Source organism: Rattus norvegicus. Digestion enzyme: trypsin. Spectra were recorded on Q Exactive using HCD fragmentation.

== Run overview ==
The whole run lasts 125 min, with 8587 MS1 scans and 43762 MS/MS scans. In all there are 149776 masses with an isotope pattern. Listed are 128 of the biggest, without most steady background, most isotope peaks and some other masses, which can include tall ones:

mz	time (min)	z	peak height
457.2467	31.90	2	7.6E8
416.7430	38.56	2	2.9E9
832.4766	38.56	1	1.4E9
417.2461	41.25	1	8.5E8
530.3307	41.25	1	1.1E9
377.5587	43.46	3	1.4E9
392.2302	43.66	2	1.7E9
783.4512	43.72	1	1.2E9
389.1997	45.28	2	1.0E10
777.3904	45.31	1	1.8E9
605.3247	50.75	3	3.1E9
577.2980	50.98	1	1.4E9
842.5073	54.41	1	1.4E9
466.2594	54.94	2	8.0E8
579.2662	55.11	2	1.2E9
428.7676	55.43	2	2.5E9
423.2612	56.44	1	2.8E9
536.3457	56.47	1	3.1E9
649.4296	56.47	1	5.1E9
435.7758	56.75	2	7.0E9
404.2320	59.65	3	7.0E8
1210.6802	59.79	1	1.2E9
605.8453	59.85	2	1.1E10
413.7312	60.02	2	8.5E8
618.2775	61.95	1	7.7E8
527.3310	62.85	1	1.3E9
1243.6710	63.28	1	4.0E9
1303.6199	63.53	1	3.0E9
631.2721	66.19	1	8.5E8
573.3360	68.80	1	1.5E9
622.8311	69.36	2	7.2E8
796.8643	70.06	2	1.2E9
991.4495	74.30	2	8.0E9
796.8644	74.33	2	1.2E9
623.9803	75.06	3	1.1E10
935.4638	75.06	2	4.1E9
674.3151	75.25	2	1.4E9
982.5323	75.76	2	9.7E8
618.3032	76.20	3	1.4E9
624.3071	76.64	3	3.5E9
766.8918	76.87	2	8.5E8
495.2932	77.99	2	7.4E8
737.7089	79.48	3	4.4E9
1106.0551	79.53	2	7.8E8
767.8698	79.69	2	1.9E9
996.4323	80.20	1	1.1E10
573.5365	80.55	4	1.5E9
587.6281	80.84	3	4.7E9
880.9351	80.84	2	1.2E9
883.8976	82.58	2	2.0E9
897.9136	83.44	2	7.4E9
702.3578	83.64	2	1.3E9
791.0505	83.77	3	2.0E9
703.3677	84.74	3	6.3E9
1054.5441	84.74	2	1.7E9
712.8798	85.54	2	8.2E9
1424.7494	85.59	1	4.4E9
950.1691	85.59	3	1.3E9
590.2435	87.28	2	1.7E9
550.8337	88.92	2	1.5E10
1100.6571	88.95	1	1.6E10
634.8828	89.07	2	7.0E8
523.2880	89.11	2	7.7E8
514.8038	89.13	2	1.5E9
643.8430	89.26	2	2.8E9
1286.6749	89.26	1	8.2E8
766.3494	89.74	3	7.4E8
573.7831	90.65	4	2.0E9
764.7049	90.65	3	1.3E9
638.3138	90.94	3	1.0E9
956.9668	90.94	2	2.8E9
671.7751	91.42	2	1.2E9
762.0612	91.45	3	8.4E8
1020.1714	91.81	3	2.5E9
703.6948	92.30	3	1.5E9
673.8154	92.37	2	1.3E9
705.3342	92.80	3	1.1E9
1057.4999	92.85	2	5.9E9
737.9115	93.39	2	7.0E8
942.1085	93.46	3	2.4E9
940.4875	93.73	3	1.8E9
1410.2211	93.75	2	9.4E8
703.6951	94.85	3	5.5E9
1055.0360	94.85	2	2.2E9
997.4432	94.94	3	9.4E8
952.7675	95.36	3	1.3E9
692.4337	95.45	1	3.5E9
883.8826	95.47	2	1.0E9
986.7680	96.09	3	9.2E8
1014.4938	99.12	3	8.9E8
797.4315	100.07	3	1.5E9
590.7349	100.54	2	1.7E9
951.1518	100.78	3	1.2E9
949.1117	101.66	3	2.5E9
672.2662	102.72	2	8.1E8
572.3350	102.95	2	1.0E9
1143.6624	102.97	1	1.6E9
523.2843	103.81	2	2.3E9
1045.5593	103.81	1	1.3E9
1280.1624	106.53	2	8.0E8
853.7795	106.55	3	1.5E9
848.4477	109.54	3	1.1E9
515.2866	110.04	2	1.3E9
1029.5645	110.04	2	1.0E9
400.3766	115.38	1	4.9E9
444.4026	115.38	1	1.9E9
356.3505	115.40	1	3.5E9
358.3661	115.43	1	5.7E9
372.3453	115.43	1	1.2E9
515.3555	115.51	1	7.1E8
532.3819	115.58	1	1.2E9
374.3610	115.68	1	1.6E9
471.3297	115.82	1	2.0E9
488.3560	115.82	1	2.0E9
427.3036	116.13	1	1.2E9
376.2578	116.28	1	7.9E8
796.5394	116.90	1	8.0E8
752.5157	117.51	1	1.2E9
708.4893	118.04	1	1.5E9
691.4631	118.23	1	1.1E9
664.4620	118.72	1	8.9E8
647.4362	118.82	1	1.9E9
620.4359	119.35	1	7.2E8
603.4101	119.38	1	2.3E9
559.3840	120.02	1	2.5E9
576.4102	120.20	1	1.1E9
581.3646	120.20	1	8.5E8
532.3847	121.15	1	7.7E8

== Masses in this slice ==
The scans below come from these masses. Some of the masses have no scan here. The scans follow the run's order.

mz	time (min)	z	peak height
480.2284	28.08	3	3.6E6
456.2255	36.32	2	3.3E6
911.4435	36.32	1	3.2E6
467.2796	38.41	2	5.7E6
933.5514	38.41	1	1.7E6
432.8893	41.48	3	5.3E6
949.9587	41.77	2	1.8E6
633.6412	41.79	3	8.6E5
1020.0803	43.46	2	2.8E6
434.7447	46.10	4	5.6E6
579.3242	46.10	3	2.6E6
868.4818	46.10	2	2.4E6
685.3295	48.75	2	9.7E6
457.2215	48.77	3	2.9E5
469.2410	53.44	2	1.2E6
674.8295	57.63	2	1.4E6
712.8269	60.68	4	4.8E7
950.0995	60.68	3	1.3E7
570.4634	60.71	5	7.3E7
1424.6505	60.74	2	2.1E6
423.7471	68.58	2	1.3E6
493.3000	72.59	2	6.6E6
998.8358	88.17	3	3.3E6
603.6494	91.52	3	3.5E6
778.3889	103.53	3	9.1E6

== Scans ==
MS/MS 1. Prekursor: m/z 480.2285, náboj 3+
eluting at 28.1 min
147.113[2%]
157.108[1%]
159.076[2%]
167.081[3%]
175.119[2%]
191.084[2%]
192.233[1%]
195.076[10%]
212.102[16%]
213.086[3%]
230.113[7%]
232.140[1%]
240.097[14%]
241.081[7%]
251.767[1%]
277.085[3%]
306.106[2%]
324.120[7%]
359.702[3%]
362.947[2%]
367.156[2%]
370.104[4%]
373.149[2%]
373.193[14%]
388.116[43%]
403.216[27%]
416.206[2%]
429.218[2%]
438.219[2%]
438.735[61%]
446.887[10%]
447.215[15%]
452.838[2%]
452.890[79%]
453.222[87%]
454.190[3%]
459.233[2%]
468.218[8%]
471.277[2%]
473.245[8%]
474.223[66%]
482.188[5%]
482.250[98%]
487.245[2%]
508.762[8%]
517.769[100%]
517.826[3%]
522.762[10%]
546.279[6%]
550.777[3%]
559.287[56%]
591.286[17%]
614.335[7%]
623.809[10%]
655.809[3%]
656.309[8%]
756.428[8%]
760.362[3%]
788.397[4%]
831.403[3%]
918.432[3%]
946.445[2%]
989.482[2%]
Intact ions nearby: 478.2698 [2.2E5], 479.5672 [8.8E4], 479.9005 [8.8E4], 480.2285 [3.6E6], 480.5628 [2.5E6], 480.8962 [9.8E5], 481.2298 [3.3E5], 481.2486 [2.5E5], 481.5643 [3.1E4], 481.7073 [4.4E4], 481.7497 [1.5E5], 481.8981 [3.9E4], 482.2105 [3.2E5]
Peak identities: none made
Peptide call: unknown

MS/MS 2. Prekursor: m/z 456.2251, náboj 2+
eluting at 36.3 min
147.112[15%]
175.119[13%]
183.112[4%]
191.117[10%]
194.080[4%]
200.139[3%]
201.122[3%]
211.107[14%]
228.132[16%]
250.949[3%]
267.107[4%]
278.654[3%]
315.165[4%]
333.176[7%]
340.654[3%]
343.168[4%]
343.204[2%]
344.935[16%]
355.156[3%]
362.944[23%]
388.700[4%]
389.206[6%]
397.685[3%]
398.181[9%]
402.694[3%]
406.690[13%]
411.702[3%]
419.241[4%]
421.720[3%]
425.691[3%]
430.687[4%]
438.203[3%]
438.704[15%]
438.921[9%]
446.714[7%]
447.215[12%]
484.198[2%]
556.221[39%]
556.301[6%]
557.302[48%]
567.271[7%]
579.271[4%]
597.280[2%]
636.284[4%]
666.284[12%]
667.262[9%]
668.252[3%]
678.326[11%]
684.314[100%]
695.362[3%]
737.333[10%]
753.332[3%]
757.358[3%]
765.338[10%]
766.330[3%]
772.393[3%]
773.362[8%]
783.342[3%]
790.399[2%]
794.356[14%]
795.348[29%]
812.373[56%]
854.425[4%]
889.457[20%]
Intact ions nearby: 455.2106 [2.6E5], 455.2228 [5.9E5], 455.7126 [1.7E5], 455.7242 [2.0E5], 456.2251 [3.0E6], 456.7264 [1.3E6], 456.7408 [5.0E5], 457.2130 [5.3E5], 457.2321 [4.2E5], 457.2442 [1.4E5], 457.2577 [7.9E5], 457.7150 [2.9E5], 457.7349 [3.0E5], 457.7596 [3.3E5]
Peak identities: 147.112: y1 +K; 355.156: y3 +GE[Cation:Na]; 484.198: y4 +E; 597.280: y5 +L; 684.314: y6 +S; 812.373: y7 +Q; 406.690: y7(2+); 228.132: b2 +VQ; 315.165: b3 +S; 765.338: b7; 579.271: y5-H2O; 794.356: y7-H2O; 795.348: y7-NH3; 397.685: y7-H2O(2+); 398.181: y7-NH3(2+); 211.107: b2-NH3; 200.139: a2; 447.215: prec-H2O(2+); 183.112: internal SL-H2O; 201.122: internal SL
Peptide call: VQSLEGEK and a sodium ion in place of a proton (+21.982 Da), position not fixed by the fragments [0.90]

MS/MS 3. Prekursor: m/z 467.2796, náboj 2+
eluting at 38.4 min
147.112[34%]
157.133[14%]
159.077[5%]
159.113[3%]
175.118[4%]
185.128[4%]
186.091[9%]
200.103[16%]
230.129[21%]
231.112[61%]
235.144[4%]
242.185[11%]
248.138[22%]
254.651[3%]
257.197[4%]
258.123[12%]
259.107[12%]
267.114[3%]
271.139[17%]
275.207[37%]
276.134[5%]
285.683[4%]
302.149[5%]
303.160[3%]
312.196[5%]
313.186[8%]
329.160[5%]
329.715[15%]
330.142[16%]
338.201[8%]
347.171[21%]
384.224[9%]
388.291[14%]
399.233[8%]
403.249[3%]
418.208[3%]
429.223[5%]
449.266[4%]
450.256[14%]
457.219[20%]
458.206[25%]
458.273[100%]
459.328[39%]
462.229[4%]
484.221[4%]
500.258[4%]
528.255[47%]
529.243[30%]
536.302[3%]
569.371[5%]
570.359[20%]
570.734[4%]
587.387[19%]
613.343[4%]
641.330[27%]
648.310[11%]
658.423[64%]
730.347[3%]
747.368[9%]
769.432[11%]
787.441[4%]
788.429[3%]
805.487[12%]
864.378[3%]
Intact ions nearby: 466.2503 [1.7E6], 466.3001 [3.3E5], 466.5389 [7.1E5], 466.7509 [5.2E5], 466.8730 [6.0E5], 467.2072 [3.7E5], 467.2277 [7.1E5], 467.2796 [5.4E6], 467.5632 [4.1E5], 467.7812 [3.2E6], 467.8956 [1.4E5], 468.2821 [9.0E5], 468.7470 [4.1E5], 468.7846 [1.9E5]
Peak identities: 147.112: y1 +K; 275.207: y2 +K; 388.291: y3 +L; 459.328: y4 +A; 587.387: y5 +Q; 658.423: y6 +A; 329.715: y6(2+); 805.487: y7 +F; 403.249: y7(2+); 276.134: b2 +QF; 347.171: b3 +A; 787.441: b7; 257.197: y2-H2O; 570.359: y5-NH3; 285.683: y5-NH3(2+); 258.123: b2-H2O; 259.107: b2-NH3; 329.160: b3-H2O; 330.142: b3-NH3; 457.219: b4-H2O; 458.206: b4-NH3; 528.255: b5-H2O; 529.243: b5-NH3; 769.432: b7-H2O; 248.138: a2; 458.273: prec-H2O(2+); 157.133: internal AL-CO; 185.128: internal AL; 200.103: internal AQ; 242.185: internal LK; 271.139: internal AQA; 313.186: internal QAL; 384.224: internal AQAL; 418.208: internal FAQA
Peptide call: QFAQALKK [0.99]

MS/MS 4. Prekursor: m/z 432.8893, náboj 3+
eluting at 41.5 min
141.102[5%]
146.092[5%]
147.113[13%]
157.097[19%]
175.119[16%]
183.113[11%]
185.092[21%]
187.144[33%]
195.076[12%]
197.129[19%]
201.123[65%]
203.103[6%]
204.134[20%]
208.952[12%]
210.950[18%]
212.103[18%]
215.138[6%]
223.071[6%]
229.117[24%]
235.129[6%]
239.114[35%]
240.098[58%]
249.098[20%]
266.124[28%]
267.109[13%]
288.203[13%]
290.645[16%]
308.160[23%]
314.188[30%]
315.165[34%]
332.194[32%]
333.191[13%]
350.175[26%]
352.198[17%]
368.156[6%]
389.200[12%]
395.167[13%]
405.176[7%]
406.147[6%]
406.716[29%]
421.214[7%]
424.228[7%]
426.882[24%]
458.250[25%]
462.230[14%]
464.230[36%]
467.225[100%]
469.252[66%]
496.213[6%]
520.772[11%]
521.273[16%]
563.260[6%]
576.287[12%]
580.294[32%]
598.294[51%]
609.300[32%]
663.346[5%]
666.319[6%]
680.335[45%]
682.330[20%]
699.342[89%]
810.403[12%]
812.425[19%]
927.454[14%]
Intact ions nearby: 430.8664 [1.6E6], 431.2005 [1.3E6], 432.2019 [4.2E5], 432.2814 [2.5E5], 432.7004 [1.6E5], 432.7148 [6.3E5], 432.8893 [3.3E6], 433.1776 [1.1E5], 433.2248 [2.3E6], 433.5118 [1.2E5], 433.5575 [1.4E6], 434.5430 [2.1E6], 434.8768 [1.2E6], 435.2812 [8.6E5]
Peak identities: 147.113: y1 +K; 204.134: y2 +G; 332.194: y3 +Q; 469.252: y4 +H; 235.129: y4(2+); 598.294: y5 +E; 699.342: y6 +T; 350.175: y6(2+); 812.425: y7 +L; 406.716: y7(2+); 927.454: y8 +D; 464.230: y8(2+); 520.772: y9(2+) +L; 315.165: y3-NH3; 290.645: y5-H2O(2+); 576.287: y10-NH3(2+); 239.114: b2-H2O; 240.098: b2-NH3; 352.198: b3-H2O; 467.225: b4-H2O; 810.403: b7-H2O; 426.882: prec-H2O(3+); 187.144: internal LT-CO; 197.129: internal LT-H2O; 201.123: internal LD-CO; 215.138: internal LT; 229.117: internal LD; 249.098: internal EH-H2O; 266.124: internal HQ; 267.109: internal EH; 368.156: internal TEH; 395.167: internal EHQ; 496.213: internal TEHQ
Peptide call: QQLDLTEHQGK [0.99]

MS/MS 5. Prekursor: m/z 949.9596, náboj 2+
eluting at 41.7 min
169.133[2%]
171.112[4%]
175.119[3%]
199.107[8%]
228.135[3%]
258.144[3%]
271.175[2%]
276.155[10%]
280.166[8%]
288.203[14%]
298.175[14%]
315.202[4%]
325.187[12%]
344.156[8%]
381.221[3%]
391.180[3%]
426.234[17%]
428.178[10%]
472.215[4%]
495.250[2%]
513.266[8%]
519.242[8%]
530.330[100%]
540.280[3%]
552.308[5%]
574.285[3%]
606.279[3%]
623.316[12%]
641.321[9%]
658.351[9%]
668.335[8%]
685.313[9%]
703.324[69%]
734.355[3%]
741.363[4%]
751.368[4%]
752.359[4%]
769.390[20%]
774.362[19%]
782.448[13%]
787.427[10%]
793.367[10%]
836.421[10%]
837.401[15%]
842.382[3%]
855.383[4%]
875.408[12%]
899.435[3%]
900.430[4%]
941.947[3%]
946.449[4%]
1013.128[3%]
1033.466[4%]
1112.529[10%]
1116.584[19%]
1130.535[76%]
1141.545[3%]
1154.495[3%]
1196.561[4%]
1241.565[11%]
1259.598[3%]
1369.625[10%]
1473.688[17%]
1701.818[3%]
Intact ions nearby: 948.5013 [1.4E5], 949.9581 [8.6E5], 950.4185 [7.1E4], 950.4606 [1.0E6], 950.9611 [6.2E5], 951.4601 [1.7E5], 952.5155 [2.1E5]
Peak identities: 276.155: y2 +EK; 391.180: y3 +D; 519.242: y5 +GA; 606.279: y6 +S; 703.324: y7 +P; 774.362: y8 +A; 875.408: y9 +T; 946.449: y10 +A; 1033.466: y11 +S; 1130.535: y12 +P; 1473.688: y15 +SQQ; 899.435: y18(2+) +PVQ; 199.107: b2 +TP; 298.175: b3 +V; 426.234: b4 +Q; 513.266: b5 +S; 641.321: b6 +Q; 769.390: b7 +Q; 258.144: y2-H2O; 685.313: y7-H2O; 1112.529: y12-H2O; 1241.565: y13-NH3; 1369.625: y14-NH3; 842.382: y17-NH3(2+); 280.166: b3-H2O; 495.250: b5-H2O; 623.316: b6-H2O; 751.368: b7-H2O; 752.359: b7-NH3; 171.112: a2; 228.135: internal VQ; 325.187: internal PVQ; 344.156: internal QSQ; 428.178: internal PSGAD; 472.215: internal QSQQ; 540.280: internal PVQSQ; 668.335: internal PVQSQQ
Peptide call: TPVQSQQPSATAPSGADEK [0.99]

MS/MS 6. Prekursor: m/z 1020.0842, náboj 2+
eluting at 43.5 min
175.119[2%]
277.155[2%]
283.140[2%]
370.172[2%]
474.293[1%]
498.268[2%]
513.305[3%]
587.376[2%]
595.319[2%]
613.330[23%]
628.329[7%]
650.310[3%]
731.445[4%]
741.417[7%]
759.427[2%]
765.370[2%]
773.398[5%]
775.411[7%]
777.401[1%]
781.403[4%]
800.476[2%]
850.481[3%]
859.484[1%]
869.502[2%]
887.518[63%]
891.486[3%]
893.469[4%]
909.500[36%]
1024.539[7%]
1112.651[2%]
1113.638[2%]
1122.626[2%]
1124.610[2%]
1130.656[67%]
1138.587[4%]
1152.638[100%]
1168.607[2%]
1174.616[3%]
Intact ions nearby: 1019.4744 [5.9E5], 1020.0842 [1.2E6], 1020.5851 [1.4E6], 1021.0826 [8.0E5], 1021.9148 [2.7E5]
Peak identities: none made
Peptide call: no reliable match

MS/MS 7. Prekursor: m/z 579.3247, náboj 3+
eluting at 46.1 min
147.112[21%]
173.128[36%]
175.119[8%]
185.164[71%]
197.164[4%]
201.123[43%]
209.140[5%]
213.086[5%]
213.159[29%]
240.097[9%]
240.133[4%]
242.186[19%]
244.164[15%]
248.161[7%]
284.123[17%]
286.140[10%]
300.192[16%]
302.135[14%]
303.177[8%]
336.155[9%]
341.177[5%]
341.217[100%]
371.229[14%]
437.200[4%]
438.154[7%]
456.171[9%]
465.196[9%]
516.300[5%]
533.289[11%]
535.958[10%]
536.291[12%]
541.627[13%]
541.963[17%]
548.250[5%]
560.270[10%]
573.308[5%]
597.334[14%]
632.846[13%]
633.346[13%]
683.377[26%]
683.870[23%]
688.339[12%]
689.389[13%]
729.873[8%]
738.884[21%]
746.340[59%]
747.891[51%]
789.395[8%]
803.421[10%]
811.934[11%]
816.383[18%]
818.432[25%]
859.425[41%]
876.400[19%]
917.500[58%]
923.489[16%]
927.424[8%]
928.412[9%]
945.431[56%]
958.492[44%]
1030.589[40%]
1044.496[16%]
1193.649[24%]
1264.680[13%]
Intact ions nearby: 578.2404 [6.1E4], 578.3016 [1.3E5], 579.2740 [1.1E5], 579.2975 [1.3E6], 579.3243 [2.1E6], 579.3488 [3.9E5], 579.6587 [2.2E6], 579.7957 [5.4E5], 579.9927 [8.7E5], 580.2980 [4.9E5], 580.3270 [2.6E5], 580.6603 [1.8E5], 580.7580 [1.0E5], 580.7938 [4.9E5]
Peak identities: 147.112: y1 +K; 248.161: y2 +T; 533.289: y5 +PST; 689.389: y6 +R; 818.432: y7 +E; 917.500: y8 +V; 1030.589: y9 +I; 1193.649: y10 +Y; 597.334: y10(2+); 1264.680: y11 +A; 632.846: y11(2+); 683.377: y12(2+) +T; 747.891: y13(2+) +E; 811.934: y14(2+) +K; 541.627: y14(3+); 242.186: b2 +LK; 371.229: b3 +E; 738.884: y13-H2O(2+); 803.421: y14-NH3(2+); 284.123: internal ETA-H2O; 286.140: internal PST; 302.135: internal ETA; 336.155: internal TAY; 465.196: internal ETAY; 541.963: y14(3+) isotope; 633.346: y11(2+) isotope
Peptide call: LKETAYIVERPSTTK [0.99]
Probably mixed in: IVEQDTMPPK [z=2] - 213.159: b2; 244.164: y2; 341.217: y3; 573.308: y5; 945.431: y8; 1044.496: y9

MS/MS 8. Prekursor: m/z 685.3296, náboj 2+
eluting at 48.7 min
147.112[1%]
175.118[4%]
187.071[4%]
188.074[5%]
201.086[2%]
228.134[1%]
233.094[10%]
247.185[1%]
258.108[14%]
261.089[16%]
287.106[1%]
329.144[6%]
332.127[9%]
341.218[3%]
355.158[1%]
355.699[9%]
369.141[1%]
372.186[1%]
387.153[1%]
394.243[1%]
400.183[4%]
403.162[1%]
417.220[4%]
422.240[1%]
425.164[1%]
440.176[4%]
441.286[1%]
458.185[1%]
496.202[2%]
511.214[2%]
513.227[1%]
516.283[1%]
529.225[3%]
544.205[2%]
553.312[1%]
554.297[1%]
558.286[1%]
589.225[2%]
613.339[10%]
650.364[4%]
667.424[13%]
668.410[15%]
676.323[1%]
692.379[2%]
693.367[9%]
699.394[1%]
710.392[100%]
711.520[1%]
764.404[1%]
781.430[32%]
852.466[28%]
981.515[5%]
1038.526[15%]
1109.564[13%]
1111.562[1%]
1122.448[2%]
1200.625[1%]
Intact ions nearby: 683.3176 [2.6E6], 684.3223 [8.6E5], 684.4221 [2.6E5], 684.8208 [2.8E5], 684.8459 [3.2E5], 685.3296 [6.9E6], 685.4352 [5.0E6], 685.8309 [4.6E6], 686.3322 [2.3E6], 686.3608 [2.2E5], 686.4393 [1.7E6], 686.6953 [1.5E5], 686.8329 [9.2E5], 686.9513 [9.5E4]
Peak identities: 175.118: y1 +R; 417.220: y5; 516.283: y6 +V; 613.339: y7 +P; 710.392: y8 +P; 355.699: y8(2+); 781.430: y9 +A; 852.466: y10 +A; 981.515: y11 +E; 1038.526: y12 +G; 1109.564: y13 +A; 261.089: b2 +ME; 332.127: b3 +A; 589.225: b6 +GEA; 693.367: y8-NH3; 764.404: y9-NH3; 233.094: a2; 676.323: prec-H2O(2+); 187.071: internal GE; 201.086: internal EA; 228.134: internal VGA; 258.108: internal EAG; 329.144: internal AGEA; 422.240: internal PPVGA
Peptide call: MEAGEAAPPVGAGGR [0.99]

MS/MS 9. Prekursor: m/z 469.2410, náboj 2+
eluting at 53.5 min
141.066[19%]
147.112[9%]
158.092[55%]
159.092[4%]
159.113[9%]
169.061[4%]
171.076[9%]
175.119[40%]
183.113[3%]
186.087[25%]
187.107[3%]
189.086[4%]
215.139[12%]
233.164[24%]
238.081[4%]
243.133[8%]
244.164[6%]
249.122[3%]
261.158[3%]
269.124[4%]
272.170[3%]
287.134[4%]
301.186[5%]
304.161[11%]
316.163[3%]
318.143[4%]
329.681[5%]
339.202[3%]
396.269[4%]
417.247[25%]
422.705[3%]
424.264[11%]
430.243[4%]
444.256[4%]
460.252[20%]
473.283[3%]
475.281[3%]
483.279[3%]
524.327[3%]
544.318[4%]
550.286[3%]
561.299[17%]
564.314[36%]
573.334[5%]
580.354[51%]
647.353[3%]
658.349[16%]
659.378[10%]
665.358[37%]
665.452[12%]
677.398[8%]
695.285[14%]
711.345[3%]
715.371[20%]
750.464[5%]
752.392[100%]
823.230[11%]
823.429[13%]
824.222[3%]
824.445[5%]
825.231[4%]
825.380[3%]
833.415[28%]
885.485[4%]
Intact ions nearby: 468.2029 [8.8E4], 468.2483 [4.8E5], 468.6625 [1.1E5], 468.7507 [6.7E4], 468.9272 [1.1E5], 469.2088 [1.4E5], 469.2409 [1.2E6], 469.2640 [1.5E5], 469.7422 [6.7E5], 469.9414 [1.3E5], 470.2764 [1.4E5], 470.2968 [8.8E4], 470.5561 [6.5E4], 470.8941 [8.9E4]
Peak identities: 175.119: y1 +R; 304.161: y2 +E; 417.247: y3 +L; 564.314: y4 +F; 665.358: y5 +T; 752.392: y6 +S; 823.429: y7 +A; 186.087: b2 +NA; 287.134: y2-NH3; 647.353: y5-H2O; 169.061: b2-NH3; 158.092: a2; 171.076: internal ST-H2O; 189.086: internal ST; 215.139: internal LE-CO; 233.164: internal FL-CO; 243.133: internal LE; 249.122: internal TF; 261.158: internal FL
Peptide call: NASTFLER [0.99]

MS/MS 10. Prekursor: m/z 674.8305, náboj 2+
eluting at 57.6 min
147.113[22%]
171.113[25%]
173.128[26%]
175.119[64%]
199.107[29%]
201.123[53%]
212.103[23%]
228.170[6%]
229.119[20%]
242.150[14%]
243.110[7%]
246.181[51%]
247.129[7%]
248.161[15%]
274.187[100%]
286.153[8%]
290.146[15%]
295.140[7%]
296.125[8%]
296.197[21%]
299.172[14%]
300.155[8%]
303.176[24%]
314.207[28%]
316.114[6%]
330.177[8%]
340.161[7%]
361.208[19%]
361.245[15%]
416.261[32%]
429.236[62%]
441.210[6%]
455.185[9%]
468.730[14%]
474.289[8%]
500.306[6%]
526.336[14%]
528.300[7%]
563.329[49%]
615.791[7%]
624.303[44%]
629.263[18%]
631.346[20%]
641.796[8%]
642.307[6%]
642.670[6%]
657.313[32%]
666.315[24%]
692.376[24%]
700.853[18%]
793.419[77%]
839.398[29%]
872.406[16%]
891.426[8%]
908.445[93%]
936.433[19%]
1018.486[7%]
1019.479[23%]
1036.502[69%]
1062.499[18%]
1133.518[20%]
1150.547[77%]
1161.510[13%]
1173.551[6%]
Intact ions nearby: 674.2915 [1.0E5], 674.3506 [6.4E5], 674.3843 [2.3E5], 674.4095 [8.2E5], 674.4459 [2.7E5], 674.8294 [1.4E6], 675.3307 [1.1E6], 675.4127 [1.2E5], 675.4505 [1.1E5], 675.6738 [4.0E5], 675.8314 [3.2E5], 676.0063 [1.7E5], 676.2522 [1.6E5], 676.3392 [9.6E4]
Peak identities: 175.119: y1 +R; 303.176: y2 +Q; 416.261: y3 +L; 563.329: y4 +F; 692.376: y5 +E; 793.419: y6 +T; 908.445: y7 +D; 1036.502: y8 +Q; 1150.547: y9 +N; 624.303: y10(2+) +P; 199.107: b2 +TP; 441.210: b4 +NQ; 286.153: y2-NH3; 891.426: y7-NH3; 1018.486: y8-H2O; 1019.479: y8-NH3; 1133.518: y9-NH3; 615.791: y10-NH3(2+); 295.140: b3-H2O; 296.125: b3-NH3; 171.113: a2; 666.315: prec-NH3(2+); 212.103: internal PN; 242.150: internal LQ; 243.110: internal NQ; 340.161: internal PNQ; 455.185: internal PNQD
Peptide call: TPNQDTEFLQR [0.99]

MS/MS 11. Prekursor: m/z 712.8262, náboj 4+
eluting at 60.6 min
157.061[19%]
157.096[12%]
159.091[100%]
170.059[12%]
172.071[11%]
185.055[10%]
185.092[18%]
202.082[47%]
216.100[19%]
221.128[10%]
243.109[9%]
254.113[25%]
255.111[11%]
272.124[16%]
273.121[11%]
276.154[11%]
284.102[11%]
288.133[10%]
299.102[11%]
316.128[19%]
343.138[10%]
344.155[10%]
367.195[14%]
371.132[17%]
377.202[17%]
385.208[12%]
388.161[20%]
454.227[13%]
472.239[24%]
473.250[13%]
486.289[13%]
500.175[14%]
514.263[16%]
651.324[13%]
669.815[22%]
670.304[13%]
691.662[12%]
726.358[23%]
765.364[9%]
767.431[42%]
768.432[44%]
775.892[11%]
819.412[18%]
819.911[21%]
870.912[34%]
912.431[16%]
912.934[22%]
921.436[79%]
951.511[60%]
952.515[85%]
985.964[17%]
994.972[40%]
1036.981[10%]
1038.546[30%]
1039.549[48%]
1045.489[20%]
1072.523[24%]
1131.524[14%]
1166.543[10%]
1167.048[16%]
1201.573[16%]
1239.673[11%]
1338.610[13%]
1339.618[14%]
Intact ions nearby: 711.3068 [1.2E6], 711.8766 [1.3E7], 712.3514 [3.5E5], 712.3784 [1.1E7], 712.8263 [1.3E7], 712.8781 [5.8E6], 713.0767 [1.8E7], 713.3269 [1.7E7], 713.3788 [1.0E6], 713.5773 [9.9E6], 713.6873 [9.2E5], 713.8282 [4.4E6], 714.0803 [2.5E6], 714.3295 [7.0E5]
Peak identities: 276.154: y2 +EK; 377.202: y3 +T; 514.263: y4 +H; 651.324: y5 +H; 765.364: y6 +N; 1072.523: y9 +GLH; 1201.573: y10 +E; 669.815: y11(2+) +H; 726.358: y12(2+) +L; 775.892: y13(2+) +V; 819.412: y14(2+) +S; 870.912: y15(2+) +C; 921.436: y16(2+) +T; 994.972: y17(2+) +F; 1045.489: y18(2+) +T; 1166.543: y21(2+) +AGN; 202.082: b2 +SN; 388.161: b3 +W; 912.431: y16-H2O(2+); 985.964: y17-H2O(2+); 1036.981: y18-NH3(2+); 185.055: b2-NH3; 371.132: b3-NH3; 500.175: b4-NH3; 172.071: internal GN; 216.100: internal NT; 243.109: internal AGN; 288.133: internal WE-CO; 316.128: internal WE; 344.155: internal AGNT; 159.091: immonium W; 819.911: y14(2+) isotope; 912.934: y16-H2O(2+) isotope; 1167.048: y21(2+) isotope
Peptide call: SNWEAGNTFTCSVLHEGLHNHHTEK [0.99]
Probably mixed in: SPSLSPSPPSPIEK [z=2] - 185.092: b2; 272.124: b3; 385.208: b4; 472.239: b5; 486.289: y4; 767.431: y7; 951.511: y9; 1038.546: y10

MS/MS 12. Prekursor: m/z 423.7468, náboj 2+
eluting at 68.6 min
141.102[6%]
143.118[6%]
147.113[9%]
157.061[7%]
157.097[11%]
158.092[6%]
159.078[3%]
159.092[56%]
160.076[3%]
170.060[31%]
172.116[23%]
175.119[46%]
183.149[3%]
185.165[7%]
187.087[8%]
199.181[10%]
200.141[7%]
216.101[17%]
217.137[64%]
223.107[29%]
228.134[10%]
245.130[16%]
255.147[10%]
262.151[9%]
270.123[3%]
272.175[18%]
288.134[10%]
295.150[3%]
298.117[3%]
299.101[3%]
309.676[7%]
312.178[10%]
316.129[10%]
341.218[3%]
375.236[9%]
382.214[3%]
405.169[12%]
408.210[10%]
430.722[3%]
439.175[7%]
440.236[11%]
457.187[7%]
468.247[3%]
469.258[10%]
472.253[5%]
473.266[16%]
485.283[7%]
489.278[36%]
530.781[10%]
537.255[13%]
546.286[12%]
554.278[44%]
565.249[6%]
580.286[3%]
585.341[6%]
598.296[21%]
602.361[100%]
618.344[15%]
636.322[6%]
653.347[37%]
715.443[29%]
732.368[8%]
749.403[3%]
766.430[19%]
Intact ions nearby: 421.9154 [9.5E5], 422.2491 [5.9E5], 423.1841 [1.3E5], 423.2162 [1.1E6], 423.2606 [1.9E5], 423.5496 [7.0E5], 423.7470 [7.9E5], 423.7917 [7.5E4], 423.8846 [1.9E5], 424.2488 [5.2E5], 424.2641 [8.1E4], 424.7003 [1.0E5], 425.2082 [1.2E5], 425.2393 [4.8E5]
Peak identities: 175.119: y1 +R; 262.151: y2 +S; 375.236: y3 +L; 489.278: y4 +N; 602.361: y5 +L; 715.443: y6 +L; 245.130: b2 +ML; 472.253: b4 +LN; 585.341: b5 +L; 158.092: y1-NH3; 217.137: a2; 341.218: internal LLN
Peptide call: MLLNLSR [0.99]

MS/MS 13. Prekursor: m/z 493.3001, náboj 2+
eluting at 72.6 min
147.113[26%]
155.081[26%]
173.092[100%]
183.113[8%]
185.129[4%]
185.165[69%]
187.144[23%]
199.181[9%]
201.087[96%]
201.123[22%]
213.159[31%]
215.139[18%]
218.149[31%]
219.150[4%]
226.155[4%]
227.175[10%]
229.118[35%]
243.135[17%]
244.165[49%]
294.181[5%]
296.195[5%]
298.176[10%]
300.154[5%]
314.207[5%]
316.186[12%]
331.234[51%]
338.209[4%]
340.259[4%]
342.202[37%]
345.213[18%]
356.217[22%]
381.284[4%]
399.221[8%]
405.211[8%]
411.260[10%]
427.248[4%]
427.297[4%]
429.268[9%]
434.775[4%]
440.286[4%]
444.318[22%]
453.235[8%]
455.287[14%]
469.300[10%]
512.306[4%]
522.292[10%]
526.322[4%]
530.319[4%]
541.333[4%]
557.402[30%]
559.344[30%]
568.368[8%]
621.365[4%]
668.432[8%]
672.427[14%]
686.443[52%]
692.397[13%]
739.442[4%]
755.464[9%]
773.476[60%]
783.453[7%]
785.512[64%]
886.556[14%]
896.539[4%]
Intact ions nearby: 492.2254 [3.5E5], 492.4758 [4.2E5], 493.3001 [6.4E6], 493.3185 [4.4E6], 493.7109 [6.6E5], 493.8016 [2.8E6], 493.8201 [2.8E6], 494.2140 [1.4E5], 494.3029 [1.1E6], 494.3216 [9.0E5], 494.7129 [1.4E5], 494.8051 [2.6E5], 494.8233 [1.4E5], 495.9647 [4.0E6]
Peak identities: 147.113: y1 +K; 218.149: y2 +A; 331.234: y3 +L; 444.318: y4 +I; 557.402: y5 +L; 686.443: y6 +E; 785.512: y7 +V; 201.087: b2 +AE; 300.154: b3 +V; 201.123: y2-NH3; 314.207: y3-NH3; 668.432: y6-H2O; 896.539: y8-H2O; 173.092: a2; 185.129: internal LA; 199.181: internal LI-CO; 215.139: internal EL-CO; 227.175: internal LI; 229.118: internal EV; 243.135: internal EL; 338.209: internal ELI-H2O; 340.259: internal LIL; 342.202: internal VEL; 356.217: internal ELI; 455.287: internal VELI; 469.300: internal ELIL
Peptide call: AEVELILAK [0.99]

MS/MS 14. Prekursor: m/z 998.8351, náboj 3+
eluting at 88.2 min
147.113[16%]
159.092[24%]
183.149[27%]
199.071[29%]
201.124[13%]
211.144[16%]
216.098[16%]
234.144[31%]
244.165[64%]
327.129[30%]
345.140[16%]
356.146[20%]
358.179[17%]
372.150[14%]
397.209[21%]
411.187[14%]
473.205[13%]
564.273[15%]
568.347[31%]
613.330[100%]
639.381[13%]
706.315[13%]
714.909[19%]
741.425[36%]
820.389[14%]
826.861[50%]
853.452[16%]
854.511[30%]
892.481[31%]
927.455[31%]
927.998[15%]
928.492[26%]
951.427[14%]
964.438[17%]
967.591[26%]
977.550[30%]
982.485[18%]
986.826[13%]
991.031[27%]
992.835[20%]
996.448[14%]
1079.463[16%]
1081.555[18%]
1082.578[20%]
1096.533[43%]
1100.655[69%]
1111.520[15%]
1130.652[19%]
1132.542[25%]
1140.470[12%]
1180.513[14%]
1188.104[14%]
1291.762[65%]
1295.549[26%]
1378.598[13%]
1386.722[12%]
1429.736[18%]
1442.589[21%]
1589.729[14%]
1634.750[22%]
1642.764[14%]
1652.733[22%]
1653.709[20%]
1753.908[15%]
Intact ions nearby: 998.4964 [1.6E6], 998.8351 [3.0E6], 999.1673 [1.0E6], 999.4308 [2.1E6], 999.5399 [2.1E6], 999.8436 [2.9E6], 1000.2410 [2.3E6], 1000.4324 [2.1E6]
Peak identities: 1081.555: y10; 1096.533: y21(2+); 996.448: b20-NH3(2+)
Peptide call: SSEEALIAPPDAVAVDCKDPDDVVPVGQR at M+2 [0.55]

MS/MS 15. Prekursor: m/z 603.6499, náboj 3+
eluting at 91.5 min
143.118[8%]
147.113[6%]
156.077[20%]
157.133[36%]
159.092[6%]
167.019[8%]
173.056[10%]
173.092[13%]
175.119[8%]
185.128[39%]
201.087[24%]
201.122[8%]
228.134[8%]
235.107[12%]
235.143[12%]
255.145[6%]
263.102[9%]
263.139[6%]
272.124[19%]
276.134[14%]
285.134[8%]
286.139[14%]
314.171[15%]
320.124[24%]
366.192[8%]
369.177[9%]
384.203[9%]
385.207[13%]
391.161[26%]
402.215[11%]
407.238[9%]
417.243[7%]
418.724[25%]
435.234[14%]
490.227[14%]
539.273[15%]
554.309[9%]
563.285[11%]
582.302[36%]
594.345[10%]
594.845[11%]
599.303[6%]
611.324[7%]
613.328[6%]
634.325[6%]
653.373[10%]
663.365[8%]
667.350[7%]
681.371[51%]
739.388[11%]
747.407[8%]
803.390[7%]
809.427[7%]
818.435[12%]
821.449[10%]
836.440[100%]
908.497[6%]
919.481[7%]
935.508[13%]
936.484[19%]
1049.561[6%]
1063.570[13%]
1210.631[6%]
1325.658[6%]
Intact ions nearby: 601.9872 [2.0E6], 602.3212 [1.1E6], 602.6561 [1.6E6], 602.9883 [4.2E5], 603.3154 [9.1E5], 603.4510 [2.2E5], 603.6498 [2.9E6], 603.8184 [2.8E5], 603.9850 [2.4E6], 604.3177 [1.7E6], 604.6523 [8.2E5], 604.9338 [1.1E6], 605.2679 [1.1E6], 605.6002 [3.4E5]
Peak identities: 156.077: y1 +H; 255.145: y2 +V; 402.215: y3 +F; 539.273: y4 +H; 739.388: y6 +SL; 836.440: y7 +P; 418.724: y7(2+); 935.508: y8 +V; 1063.570: y10 +GA; 1210.631: y11 +F; 1325.658: y12 +D; 185.128: b2 +LA; 314.171: b3 +E; 385.207: b4 +A; 599.303: b6 +VD; 803.390: b8 +FG; 384.203: y3-H2O; 818.435: y7-H2O; 157.133: a2; 228.134: internal GAV; 272.124: internal AEA; 276.134: internal FGA; 286.139: internal AVD; 320.124: internal DFG; 391.161: internal DFGA; 435.234: internal PSLH; 582.302: internal PSLHF; 681.371: internal PSLHFV
Peptide call: LAEAVDFGAVPSLHFVH [0.99]

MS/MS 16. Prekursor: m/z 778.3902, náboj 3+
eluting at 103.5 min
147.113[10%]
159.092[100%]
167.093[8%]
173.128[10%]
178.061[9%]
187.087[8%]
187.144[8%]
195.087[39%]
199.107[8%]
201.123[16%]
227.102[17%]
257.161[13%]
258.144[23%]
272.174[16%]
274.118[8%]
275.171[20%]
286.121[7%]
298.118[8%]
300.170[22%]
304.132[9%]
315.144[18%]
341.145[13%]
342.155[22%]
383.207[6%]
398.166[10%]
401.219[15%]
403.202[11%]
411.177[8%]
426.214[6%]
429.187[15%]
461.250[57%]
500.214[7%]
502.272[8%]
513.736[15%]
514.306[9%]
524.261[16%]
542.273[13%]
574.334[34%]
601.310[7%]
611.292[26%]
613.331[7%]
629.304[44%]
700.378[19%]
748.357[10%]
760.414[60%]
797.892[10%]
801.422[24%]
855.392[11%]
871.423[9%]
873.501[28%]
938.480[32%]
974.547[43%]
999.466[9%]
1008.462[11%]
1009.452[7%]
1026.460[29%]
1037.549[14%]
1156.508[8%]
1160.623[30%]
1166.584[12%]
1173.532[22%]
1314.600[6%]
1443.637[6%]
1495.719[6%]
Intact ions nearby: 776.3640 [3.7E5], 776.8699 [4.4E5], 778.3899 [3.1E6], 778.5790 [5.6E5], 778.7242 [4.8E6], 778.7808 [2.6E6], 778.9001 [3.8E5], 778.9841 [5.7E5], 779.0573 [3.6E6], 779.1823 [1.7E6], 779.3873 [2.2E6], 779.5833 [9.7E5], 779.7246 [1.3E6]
Peak identities: 147.113: y1 +K; 275.171: y2 +Q; 461.250: y3 +W; 574.334: y4 +L; 760.414: y5 +W; 873.501: y6 +I; 974.547: y7 +T; 1160.623: y8 +W; 195.087: b2 +GH; 342.155: b3 +F; 429.187: b4 +S; 542.273: b5 +L; 629.304: b6 +S; 855.392: b8 +PE; 1026.460: b10 +NG; 513.736: b10(2+); 1173.532: b11 +F; 257.161: y2-H2O; 258.144: y2-NH3; 411.177: b4-H2O; 524.261: b5-H2O; 611.292: b6-H2O; 1156.508: b11-NH3; 1443.637: b13-NH3; 167.093: a2; 601.310: a6; 173.128: internal SL-CO; 199.107: internal PE-CO; 201.123: internal SL; 227.102: internal PE; 272.174: internal IW-CO; 300.170: internal IW; 315.144: internal WQ; 341.145: internal PEN; 383.207: internal WTI-H2O; 398.166: internal PENG; 401.219: internal WTI; 159.092: immonium W
Peptide call: GHFSLSPENGFWTIWLWQK [0.99]

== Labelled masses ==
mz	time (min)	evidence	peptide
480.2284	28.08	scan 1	unassigned
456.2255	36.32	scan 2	VQSLEGEK with a sodium ion in place of a proton (+21.982 Da); the site is not settled
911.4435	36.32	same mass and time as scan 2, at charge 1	VQSLEGEK with a sodium ion in place of a proton (+21.982 Da); the site is not settled
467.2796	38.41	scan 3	QFAQALKK
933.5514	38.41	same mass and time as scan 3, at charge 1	QFAQALKK
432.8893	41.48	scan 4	QQLDLTEHQGK
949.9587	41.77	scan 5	TPVQSQQPSATAPSGADEK
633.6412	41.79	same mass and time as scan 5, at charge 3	TPVQSQQPSATAPSGADEK
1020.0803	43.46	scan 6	unassigned
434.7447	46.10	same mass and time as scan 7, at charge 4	LKETAYIVERPSTTK
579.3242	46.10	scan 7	LKETAYIVERPSTTK
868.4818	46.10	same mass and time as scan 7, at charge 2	LKETAYIVERPSTTK
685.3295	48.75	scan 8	MEAGEAAPPVGAGGR
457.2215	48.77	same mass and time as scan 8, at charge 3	MEAGEAAPPVGAGGR
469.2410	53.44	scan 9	NASTFLER
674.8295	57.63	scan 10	TPNQDTEFLQR
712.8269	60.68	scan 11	SNWEAGNTFTCSVLHEGLHNHHTEK
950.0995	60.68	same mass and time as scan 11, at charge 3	SNWEAGNTFTCSVLHEGLHNHHTEK
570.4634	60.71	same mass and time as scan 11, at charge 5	SNWEAGNTFTCSVLHEGLHNHHTEK
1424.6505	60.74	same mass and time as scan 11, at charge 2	SNWEAGNTFTCSVLHEGLHNHHTEK
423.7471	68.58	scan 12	MLLNLSR
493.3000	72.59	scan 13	AEVELILAK
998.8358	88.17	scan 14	SSEEALIAPPDAVAVDCKDPDDVVPVGQR at M+2 (uncertain)
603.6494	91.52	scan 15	LAEAVDFGAVPSLHFVH
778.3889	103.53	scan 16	GHFSLSPENGFWTIWLWQK